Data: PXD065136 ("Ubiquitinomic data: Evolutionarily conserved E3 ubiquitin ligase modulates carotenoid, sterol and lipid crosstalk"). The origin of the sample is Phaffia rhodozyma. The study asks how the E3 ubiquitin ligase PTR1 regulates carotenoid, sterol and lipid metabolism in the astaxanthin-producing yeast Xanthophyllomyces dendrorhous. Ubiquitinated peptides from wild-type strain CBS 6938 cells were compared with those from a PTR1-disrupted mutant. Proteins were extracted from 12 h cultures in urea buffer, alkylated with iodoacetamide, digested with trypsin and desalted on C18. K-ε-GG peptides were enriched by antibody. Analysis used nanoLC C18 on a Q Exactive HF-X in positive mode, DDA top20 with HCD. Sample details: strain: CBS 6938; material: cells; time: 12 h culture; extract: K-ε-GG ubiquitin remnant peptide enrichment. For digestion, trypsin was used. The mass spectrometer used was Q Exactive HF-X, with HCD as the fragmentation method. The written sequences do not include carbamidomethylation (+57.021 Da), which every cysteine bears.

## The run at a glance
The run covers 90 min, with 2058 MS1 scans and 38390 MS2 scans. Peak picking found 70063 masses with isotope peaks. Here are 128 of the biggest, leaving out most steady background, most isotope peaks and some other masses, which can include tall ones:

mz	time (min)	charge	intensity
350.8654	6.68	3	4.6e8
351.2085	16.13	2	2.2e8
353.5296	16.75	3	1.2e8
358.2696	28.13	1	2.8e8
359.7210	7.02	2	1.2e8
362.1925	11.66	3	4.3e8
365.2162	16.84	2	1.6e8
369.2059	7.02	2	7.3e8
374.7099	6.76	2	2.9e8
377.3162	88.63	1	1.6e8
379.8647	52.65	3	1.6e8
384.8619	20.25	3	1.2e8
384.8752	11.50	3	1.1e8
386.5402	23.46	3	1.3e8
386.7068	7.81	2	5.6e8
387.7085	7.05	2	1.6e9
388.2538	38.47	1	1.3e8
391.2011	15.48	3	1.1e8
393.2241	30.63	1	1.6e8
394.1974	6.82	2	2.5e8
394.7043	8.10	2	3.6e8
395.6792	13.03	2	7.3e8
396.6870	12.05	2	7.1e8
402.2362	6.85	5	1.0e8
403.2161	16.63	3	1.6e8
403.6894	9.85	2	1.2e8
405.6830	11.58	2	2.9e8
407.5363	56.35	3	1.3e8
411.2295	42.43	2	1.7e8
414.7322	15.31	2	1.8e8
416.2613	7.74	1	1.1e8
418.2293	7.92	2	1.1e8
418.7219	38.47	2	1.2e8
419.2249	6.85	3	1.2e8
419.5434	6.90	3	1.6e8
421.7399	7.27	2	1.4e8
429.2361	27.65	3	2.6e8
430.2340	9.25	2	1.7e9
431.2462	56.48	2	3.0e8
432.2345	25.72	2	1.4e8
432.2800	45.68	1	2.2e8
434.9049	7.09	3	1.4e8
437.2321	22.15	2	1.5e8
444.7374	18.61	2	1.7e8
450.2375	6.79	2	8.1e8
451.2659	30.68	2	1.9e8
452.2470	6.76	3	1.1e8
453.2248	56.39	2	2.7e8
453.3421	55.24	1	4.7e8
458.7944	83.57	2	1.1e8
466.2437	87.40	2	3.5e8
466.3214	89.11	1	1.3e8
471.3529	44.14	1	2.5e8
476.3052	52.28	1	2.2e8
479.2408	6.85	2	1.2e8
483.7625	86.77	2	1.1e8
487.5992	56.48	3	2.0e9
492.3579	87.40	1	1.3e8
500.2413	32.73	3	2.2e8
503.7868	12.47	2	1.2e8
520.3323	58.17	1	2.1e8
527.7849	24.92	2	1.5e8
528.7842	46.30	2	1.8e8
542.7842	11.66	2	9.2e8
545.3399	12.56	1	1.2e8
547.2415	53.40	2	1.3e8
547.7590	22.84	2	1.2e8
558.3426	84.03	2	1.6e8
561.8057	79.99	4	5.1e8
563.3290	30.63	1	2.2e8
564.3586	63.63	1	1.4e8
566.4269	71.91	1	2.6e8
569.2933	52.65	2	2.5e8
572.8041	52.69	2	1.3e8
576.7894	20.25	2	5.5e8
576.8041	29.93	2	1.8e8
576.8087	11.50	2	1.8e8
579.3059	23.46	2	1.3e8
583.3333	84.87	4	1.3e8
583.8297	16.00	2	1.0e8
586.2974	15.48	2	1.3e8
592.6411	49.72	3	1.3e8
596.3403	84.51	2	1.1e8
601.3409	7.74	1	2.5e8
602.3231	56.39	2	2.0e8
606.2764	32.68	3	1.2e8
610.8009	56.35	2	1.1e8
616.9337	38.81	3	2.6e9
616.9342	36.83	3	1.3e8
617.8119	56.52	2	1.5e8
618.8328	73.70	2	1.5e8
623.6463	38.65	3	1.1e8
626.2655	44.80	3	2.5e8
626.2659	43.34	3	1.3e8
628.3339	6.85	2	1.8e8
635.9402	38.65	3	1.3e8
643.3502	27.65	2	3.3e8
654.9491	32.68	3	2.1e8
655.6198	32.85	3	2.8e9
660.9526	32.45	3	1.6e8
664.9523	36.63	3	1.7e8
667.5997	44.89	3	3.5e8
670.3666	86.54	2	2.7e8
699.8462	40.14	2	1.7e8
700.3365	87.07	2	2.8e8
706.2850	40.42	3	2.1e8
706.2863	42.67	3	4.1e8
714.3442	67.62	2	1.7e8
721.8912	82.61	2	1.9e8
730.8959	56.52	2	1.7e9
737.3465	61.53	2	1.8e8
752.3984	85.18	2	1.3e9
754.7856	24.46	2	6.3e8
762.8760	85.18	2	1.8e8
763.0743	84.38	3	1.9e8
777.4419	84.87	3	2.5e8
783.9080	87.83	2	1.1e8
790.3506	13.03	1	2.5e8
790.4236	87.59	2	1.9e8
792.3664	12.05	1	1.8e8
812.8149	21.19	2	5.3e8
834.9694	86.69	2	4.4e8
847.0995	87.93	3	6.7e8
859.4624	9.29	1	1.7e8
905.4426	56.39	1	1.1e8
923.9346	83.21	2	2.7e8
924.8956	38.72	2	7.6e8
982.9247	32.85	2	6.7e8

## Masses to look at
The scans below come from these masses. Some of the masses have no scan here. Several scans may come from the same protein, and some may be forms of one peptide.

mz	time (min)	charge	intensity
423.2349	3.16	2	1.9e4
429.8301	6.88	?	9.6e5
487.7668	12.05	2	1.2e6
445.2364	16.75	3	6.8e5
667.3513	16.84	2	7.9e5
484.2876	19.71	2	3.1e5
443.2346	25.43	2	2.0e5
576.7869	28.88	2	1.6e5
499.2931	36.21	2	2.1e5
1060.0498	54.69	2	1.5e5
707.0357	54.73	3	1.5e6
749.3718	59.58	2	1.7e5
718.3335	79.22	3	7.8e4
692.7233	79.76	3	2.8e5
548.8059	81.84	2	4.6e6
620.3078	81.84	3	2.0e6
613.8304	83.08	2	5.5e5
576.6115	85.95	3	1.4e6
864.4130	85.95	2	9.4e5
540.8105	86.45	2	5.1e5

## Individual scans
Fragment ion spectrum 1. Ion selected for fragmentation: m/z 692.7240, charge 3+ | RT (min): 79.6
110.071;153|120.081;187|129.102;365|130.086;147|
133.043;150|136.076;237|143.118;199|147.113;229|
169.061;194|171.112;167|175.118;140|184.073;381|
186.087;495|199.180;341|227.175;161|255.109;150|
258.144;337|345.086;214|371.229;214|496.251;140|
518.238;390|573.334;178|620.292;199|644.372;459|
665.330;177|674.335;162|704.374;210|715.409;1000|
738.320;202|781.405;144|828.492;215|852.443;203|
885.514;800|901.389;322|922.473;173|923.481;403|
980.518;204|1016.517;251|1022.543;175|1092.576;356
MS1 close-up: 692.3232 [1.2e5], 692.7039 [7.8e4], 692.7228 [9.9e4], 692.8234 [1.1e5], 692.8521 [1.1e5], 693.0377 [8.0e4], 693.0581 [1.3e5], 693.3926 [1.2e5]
Marked peaks: 110.071 is imm H | 129.102 is y1-H2O | 130.086 is y1-NH3 | 143.118 is internal AV-CO | 147.113 is y1 | 169.061 is b2-NH3 | 171.112 is internal AV | 186.087 is b2 | 199.180 is internal LI-CO | 227.175 is internal LI | 255.109 is b3-H2O | 573.334 is y5 | 644.372 is y6 | 715.409 is y7 | 828.492 is y8 | 885.514 is y9 | 1092.576 is b12
Putative IDs: {"GQSVLIHTGAGAVGIAANQLAK": "90%"}
From: Quinone oxidoreductase (A0A0F7STW2, Phaffia rhodozyma)
Looks chimeric with: SGLLLYGYPGCGK (2+), giving 258.144 is b3 | 371.229 is b4 | 518.238 is y5 | 738.320 is y7 | 901.389 is y8

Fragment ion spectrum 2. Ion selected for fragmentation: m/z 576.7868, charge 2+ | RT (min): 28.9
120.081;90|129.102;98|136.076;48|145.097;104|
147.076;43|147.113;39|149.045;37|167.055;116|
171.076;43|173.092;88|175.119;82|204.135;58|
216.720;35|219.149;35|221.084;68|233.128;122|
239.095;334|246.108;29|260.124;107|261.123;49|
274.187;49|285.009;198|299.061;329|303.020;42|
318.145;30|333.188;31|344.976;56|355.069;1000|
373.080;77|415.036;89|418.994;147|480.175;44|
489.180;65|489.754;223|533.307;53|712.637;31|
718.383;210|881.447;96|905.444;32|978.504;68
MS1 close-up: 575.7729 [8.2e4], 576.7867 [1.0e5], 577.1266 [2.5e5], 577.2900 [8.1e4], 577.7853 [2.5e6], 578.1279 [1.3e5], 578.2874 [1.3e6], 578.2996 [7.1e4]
Marked peaks: 136.076 is imm Y | 147.076 is a2 | 175.119 is y1 | 333.188 is y3 | 489.754 is y9(2+) | 533.307 is y5 | 718.383 is y7 | 881.447 is y8 | 978.504 is y9
Putative IDs: {"SSPYGQSIASR": "99%"}
From: Invasion-inducing protein TIAM1/CDC24 and related RhoGEF GTPases (A0A0F7SRI7, Phaffia rhodozyma)

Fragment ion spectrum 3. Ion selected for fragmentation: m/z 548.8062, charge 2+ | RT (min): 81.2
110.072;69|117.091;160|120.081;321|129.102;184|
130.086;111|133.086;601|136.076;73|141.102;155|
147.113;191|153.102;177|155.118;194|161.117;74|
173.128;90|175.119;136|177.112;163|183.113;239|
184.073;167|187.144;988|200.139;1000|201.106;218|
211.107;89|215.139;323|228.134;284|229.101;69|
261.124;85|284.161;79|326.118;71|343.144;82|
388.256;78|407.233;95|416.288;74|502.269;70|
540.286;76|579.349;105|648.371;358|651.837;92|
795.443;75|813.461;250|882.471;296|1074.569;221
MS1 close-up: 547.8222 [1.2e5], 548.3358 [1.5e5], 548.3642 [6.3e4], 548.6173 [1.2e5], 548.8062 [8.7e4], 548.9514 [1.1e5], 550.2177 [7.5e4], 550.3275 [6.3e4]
Marked peaks: 120.081 is imm F | 129.102 is y1-H2O | 130.086 is y1-NH3 | 147.113 is y1 | 187.144 is a2 | 215.139 is b2 | 284.161 is b3-H2O | 388.256 is y3 | 502.269 is internal LM(ox)QL | 648.371 is y5 | 795.443 is y6 | 882.471 is y7
Putative IDs: {"TLSFLM(ox)QLK": "99%"}
From: Invasion-inducing protein TIAM1/CDC24 and related RhoGEF GTPases (A0A0F7SRI7, Phaffia rhodozyma)

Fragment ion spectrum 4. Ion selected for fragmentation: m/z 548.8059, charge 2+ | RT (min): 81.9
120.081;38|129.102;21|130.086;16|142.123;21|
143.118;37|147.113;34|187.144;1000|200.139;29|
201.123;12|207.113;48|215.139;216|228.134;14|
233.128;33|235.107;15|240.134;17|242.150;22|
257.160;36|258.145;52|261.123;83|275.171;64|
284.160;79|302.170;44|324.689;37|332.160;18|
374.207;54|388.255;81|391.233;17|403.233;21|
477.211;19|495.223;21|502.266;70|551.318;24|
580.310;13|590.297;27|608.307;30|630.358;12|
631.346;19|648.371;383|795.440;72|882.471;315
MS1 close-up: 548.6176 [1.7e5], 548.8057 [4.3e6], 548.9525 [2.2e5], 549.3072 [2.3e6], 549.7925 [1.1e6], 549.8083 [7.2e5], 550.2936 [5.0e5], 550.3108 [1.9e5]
Marked peaks: 120.081 is imm F | 129.102 is y1-H2O | 130.086 is y1-NH3 | 147.113 is y1 | 187.144 is a2 | 201.123 is internal LS | 207.113 is internal SF-CO | 215.139 is b2 | 235.107 is internal SF | 242.150 is internal LQ | 257.160 is y2-H2O | 258.145 is y2-NH3 | 275.171 is y2 | 284.160 is b3-H2O | 302.170 is b3 | 324.689 is y5(2+) | 374.207 is internal LM(ox)L | 388.255 is y3 | 495.223 is internal SFLM(ox) | 502.266 is internal LM(ox)LQ | 631.346 is y5-NH3 | 648.371 is y5 | 795.440 is y6 | 882.471 is y7
Putative IDs: {"TLSFLM(ox)LQK": "40%", "TLSFLM(ox)QLK": "35%"}
These differ by one swap of neighbours.

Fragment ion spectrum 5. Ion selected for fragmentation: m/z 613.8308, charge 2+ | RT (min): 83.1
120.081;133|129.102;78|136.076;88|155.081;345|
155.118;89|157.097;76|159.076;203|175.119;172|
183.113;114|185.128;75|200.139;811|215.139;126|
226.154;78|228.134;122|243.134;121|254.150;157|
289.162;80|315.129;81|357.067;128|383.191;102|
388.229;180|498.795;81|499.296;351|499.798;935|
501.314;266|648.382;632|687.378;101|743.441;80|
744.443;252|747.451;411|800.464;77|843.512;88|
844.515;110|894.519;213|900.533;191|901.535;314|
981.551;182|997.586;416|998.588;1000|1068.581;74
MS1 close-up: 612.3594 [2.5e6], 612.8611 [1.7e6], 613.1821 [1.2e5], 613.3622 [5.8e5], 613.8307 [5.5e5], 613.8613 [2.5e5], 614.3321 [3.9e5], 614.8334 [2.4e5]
Marked peaks: 120.081 is imm F | 159.076 is b2 | 175.119 is y1 | 289.162 is y2 | 315.129 is b4-H2O | 388.229 is y3 | 501.314 is y4 | 648.382 is y5 | 747.451 is y6 | 894.519 is y7 | 981.551 is y8 | 1068.581 is y9
Putative IDs: {"TGSSFVFLVNR": "99%"}
From: Invasion-inducing protein TIAM1/CDC24 and related RhoGEF GTPases (A0A0F7SRI7, Phaffia rhodozyma)

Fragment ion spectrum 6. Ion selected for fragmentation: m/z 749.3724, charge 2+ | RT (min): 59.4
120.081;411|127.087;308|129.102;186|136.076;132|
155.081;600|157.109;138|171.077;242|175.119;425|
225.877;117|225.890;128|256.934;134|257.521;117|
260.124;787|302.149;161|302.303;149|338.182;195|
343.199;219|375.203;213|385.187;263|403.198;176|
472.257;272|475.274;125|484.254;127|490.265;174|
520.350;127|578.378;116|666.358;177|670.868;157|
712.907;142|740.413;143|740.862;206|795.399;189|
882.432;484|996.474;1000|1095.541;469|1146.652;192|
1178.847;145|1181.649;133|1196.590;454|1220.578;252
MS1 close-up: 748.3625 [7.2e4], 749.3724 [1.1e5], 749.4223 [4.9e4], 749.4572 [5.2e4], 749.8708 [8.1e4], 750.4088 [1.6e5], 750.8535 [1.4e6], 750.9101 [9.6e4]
Marked peaks: 120.081 is imm F | 127.087 is a2 | 136.076 is imm Y | 155.081 is b2 | 157.109 is y1-H2O | 175.119 is y1 | 302.149 is b3 | 338.182 is y2 | 375.203 is a4 | 385.187 is b4-H2O | 403.198 is b4 | 484.254 is b5-H2O | 666.358 is y5 | 740.862 is parent-NH3(2+) | 795.399 is y6 | 882.432 is y7 | 996.474 is y8 | 1095.541 is y9 | 1196.590 is y10
Putative IDs: {"GPFTVNSEQTVYR": "99%"}
From: DNA replication licensing factor MCM2 (A0A0F7SZ24, Phaffia rhodozyma)

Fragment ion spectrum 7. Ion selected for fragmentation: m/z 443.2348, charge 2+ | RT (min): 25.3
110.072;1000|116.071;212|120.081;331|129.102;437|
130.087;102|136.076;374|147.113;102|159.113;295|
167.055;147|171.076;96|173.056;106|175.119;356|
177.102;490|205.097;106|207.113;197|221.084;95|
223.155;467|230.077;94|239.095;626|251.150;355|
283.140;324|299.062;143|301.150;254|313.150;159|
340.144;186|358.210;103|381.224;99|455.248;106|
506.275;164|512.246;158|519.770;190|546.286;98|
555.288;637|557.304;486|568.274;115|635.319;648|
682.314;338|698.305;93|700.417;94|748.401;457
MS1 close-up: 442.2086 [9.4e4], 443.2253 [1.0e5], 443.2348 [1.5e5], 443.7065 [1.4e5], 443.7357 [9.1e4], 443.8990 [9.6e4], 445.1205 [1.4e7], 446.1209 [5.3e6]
Marked peaks: 110.072 is imm H | 175.119 is y1 | 223.155 is a2 | 251.150 is b2 | 506.275 is y4 | 635.319 is y5 | 748.401 is y6
Putative IDs: {"HLESMIR": "98%"}
From: DNA replication licensing factor MCM2 (A0A0F7SZ24, Phaffia rhodozyma)

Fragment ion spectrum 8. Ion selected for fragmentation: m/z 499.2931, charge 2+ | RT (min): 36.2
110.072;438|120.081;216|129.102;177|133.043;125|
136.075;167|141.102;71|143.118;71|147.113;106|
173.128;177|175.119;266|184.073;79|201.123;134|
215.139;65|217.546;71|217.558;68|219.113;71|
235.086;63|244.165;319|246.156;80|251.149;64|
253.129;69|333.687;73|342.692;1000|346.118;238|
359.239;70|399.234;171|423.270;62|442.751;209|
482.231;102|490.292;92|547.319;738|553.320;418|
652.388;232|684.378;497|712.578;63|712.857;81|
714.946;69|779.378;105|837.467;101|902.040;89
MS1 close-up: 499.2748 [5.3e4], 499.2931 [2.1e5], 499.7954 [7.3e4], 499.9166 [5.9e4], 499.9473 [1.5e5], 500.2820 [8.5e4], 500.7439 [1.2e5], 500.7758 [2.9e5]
Marked peaks: 110.072 is imm H | 173.128 is a2 | 175.119 is y1 | 201.123 is b2 | 215.139 is internal TL | 251.149 is internal IH | 333.687 is y6-H2O(2+) | 342.692 is y6(2+) | 399.234 is y7(2+) | 442.751 is y8(2+) | 547.319 is y5 | 684.378 is y6
Putative IDs: {"LSIHGTTLR": "99%"}
From: Quinone oxidoreductase (A0A0F7STW2, Phaffia rhodozyma)

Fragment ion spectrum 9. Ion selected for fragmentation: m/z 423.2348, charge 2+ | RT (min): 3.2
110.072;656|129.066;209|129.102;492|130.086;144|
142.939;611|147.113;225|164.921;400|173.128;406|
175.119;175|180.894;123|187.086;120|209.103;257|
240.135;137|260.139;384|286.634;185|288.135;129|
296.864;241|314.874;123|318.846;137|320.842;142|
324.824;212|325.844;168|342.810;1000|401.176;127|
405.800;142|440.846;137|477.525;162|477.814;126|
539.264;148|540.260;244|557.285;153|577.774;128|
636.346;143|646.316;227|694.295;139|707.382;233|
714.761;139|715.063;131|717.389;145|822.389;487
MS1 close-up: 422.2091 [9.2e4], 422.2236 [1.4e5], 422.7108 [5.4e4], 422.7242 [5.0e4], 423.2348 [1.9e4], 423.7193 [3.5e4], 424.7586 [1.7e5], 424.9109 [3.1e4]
Marked peaks: none made
Putative IDs: no confident match

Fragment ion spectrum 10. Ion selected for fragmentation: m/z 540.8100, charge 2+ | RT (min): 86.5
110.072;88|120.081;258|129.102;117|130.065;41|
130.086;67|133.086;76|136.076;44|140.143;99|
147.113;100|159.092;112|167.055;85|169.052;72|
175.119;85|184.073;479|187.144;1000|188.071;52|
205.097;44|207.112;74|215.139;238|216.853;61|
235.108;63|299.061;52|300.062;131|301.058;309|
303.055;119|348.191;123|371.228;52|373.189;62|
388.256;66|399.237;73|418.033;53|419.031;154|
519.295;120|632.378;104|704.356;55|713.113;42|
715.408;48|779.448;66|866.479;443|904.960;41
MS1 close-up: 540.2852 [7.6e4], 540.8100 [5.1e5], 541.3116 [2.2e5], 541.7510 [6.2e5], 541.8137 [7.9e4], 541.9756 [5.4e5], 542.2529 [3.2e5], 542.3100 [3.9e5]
Compared with scan 3, this peptide measures about 15.99 Da lighter. Shared peaks include scan 3's b2, y1 and y3. Moved by the same mass: that scan's y5 to 632.378, y6 to 779.448, y7 to 866.479.
Marked peaks: 120.081 is imm F | 129.102 is y1-H2O | 130.086 is y1-NH3 | 147.113 is y1 | 187.144 is a2 | 207.112 is internal SF-CO | 215.139 is b2 | 235.108 is internal SF | 348.191 is internal LSF | 371.228 is y3-NH3 | 373.189 is internal LMQ | 388.256 is y3 | 519.295 is y4 | 632.378 is y5 | 779.448 is y6 | 866.479 is y7
Putative IDs: {"TLSFLMQLK": "99%"}
From: Invasion-inducing protein TIAM1/CDC24 and related RhoGEF GTPases (A0A0F7SRI7, Phaffia rhodozyma)

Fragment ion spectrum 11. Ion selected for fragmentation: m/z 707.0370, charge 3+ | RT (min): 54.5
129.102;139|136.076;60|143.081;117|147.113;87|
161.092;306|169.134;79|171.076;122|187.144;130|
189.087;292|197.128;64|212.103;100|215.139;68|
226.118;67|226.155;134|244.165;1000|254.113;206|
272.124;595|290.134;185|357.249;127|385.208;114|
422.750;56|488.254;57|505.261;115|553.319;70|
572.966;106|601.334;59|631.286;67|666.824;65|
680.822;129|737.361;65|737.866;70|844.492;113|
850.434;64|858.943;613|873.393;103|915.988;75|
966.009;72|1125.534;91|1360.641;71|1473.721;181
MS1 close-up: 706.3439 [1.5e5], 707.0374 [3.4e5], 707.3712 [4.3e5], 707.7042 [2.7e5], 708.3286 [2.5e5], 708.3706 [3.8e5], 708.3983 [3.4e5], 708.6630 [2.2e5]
Marked peaks: 129.102 is y1-H2O | 136.076 is imm Y | 147.113 is y1 | 161.092 is a2 | 171.076 is b2-H2O | 187.144 is internal TL-CO | 189.087 is b2 | 197.128 is internal TL-H2O | 212.103 is internal PN | 215.139 is internal TL | 226.118 is internal PQ | 226.155 is y2-H2O | 244.165 is y2 | 272.124 is b3-H2O | 290.134 is b3 | 357.249 is y3 | 385.208 is b4-H2O | 422.750 is y7(2+) | 488.254 is internal PQYV | 601.334 is internal PQYVI | 844.492 is y7 | 850.434 is y15-NH3(2+) | 858.943 is y15(2+) | 966.009 is y17(2+)
Putative IDs: {"TSTLPNSTSEKEPQYVIPK": "90%"}
From: Quinone oxidoreductase (A0A0F7STW2, Phaffia rhodozyma)

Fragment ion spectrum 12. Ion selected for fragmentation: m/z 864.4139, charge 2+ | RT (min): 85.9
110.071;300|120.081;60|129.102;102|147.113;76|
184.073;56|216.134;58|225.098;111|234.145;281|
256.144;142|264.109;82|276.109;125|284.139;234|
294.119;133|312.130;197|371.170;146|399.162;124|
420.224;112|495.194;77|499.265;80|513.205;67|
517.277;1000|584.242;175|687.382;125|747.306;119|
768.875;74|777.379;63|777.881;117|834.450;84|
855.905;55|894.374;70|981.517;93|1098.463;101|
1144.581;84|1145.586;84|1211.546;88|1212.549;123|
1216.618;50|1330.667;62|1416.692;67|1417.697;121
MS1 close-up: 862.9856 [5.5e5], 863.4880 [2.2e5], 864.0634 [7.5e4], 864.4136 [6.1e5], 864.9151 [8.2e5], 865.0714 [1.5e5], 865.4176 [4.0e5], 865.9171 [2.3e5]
Marked peaks: 110.071 is imm H | 120.081 is imm F | 129.102 is y1-H2O | 147.113 is y1 | 216.134 is y2-H2O | 225.098 is internal SH | 234.145 is y2 | 256.144 is internal PW-CO | 284.139 is internal PW | 294.119 is b3-H2O | 312.130 is b3 | 371.170 is internal PWS | 399.162 is b4 | 420.224 is y3 | 495.194 is b5-H2O | 499.265 is y4-H2O | 513.205 is b5 | 517.277 is y4 | 584.242 is b6 | 687.382 is y6 | 747.306 is b7 | 777.379 is y13(2+) | 777.881 is y13(2+) 13C | 834.450 is y7 | 855.905 is parent-NH3(2+) | 894.374 is b8 | 981.517 is y8 | 1098.463 is b10 | 1144.581 is y9 | 1145.586 is y9 13C | 1211.546 is b11 | 1212.549 is b11 13C | 1416.692 is y12
Putative IDs: {"SSHSNAYFFGLPWSK": "99%"}
From: CAAX prenyl protease (A0A0F7SRS3, Phaffia rhodozyma)

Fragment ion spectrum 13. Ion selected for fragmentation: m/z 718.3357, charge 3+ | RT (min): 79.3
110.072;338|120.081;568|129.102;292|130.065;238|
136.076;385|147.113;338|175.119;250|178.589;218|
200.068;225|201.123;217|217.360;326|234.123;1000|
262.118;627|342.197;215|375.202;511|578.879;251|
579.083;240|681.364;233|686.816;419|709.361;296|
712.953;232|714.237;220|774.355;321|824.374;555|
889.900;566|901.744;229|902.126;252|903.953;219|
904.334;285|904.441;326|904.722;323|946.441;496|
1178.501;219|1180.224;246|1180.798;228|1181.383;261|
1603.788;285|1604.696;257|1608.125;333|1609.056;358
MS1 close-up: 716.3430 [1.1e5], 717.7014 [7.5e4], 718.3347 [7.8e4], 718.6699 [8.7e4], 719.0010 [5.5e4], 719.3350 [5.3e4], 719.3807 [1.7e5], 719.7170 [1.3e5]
Marked peaks: 110.072 is imm H | 120.081 is imm F | 136.076 is imm Y | 175.119 is y1 | 234.123 is a2 | 262.118 is b2 | 375.202 is b3 | 709.361 is y6 | 824.374 is y14(2+) | 889.900 is y15(2+) | 946.441 is y16(2+)
Putative IDs: {"NFLMTYVDEHGHSVYGQR": "90%"}
From: DNA replication licensing factor MCM2 (A0A0F7SZ24, Phaffia rhodozyma)

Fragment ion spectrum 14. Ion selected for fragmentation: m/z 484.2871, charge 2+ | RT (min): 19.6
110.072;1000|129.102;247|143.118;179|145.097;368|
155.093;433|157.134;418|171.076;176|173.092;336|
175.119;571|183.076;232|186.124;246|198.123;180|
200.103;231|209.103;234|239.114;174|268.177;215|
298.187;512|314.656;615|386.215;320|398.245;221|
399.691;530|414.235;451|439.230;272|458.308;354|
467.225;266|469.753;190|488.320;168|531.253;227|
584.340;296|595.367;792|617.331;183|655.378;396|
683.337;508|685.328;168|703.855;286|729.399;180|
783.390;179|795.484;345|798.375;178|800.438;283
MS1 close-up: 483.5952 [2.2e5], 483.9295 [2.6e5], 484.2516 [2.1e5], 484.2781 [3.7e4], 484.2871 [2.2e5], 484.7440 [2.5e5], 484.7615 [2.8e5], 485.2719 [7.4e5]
Marked peaks: 110.072 is imm H | 145.097 is a2 | 173.092 is b2 | 175.119 is y1 | 298.187 is y5(2+) | 398.245 is y7(2+) | 458.308 is y4 | 595.367 is y5 | 795.484 is y7
Putative IDs: {"TATVHAVIR": "98%"}
From: Origin recognition complex subunit 1 (A0A0F7SUS1, Phaffia rhodozyma)

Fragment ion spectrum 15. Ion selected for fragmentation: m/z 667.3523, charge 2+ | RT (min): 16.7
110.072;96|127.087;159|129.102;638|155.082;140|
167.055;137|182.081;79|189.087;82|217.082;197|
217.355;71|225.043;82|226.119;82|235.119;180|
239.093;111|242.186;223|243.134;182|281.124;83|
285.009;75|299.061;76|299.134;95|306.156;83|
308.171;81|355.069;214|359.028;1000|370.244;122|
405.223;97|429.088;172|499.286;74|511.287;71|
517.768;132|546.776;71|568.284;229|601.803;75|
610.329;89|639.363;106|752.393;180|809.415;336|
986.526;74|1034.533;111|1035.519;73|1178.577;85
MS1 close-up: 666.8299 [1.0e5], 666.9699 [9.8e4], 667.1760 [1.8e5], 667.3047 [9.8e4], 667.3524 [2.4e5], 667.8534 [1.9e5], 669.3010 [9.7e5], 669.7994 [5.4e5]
Marked peaks: 242.186 is b2 | 243.134 is y2-H2O | 370.244 is b3 | 499.286 is b4 | 601.803 is b10(2+) | 986.526 is b8
Putative IDs: {"LKQESGTK(gg)SEL": "90%"}
From: CAAX prenyl protease (A0A0F7SRS3, Phaffia rhodozyma)

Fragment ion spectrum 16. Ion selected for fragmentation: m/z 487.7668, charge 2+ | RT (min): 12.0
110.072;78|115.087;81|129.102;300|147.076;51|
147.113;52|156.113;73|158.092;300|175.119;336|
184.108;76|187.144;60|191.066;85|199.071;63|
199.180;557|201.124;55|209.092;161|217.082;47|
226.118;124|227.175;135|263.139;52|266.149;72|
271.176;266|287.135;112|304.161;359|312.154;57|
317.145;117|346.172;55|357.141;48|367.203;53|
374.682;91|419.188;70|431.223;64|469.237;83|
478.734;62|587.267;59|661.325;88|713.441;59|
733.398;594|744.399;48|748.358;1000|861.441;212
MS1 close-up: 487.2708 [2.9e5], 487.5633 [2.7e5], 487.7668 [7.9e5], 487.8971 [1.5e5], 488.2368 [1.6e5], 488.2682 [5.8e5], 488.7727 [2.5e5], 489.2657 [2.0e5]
Marked peaks: 158.092 is y1-NH3 | 175.119 is y1 | 199.180 is a2 | 201.124 is internal LS | 227.175 is b2 | 287.135 is y2-NH3 | 304.161 is y2 | 374.682 is y5(2+) | 419.188 is y3 | 431.223 is y6(2+) | 661.325 is y4 | 748.358 is y5 | 861.441 is y6
Putative IDs: {"LLSK(gg)DER": "99%"}
From: DNA replication licensing factor MCM2 (A0A0F7SZ24, Phaffia rhodozyma)

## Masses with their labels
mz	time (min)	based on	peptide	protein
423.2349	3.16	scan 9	unknown	-
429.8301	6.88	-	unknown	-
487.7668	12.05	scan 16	LLSK(gg)DER	DNA replication licensing factor MCM2 (A0A0F7SZ24)
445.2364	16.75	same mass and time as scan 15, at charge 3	LKQESGTK(gg)SEL	CAAX prenyl protease (A0A0F7SRS3)
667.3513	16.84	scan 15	LKQESGTK(gg)SEL	CAAX prenyl protease (A0A0F7SRS3)
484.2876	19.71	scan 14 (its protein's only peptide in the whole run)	TATVHAVIR	Origin recognition complex subunit 1 (A0A0F7SUS1) (rests on one peptide)
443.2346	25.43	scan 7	HLESMIR	DNA replication licensing factor MCM2 (A0A0F7SZ24)
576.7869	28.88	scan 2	SSPYGQSIASR	Invasion-inducing protein TIAM1/CDC24 and related RhoGEF GTPases (A0A0F7SRI7)
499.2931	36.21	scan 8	LSIHGTTLR	Quinone oxidoreductase (A0A0F7STW2)
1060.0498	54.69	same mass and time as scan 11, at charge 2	TSTLPNSTSEKEPQYVIPK	Quinone oxidoreductase (A0A0F7STW2)
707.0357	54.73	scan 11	TSTLPNSTSEKEPQYVIPK	Quinone oxidoreductase (A0A0F7STW2)
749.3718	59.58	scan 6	GPFTVNSEQTVYR	DNA replication licensing factor MCM2 (A0A0F7SZ24)
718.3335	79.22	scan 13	NFLMTYVDEHGHSVYGQR	DNA replication licensing factor MCM2 (A0A0F7SZ24)
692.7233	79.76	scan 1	GQSVLIHTGAGAVGIAANQLAK	Quinone oxidoreductase (A0A0F7STW2)
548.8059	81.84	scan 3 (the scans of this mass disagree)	TLSFLM(ox)QLK	Invasion-inducing protein TIAM1/CDC24 and related RhoGEF GTPases (A0A0F7SRI7)
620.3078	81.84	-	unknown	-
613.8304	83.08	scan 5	TGSSFVFLVNR	Invasion-inducing protein TIAM1/CDC24 and related RhoGEF GTPases (A0A0F7SRI7)
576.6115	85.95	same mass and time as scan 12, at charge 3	SSHSNAYFFGLPWSK	CAAX prenyl protease (A0A0F7SRS3)
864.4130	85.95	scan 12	SSHSNAYFFGLPWSK	CAAX prenyl protease (A0A0F7SRS3)
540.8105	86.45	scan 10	TLSFLMQLK	Invasion-inducing protein TIAM1/CDC24 and related RhoGEF GTPases (A0A0F7SRI7)

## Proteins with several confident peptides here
- Scans 1, 8 and 11: 3 peptides of Quinone oxidoreductase (A0A0F7STW2, Phaffia rhodozyma). These scans cover residues 50-68, 208-229 and 328-336 of its 409 residues.
- Scans 2, 3, 5 and 10: 3 peptides of Invasion-inducing protein TIAM1/CDC24 and related RhoGEF GTPases (A0A0F7SRI7, Phaffia rhodozyma). These scans cover residues 31-41, 146-156 and 220-228 of its 1190 residues.
- Scans 6, 7, 13 and 16: 4 peptides of DNA replication licensing factor MCM2 (A0A0F7SZ24, Phaffia rhodozyma). These scans cover residues 250-267, 408-420, 515-521 and 808-814 of its 956 residues.
- Scans 12 and 15: 2 peptides of CAAX prenyl protease (A0A0F7SRS3, Phaffia rhodozyma). These scans cover residues 263-277 and 456-466 of its 466 residues.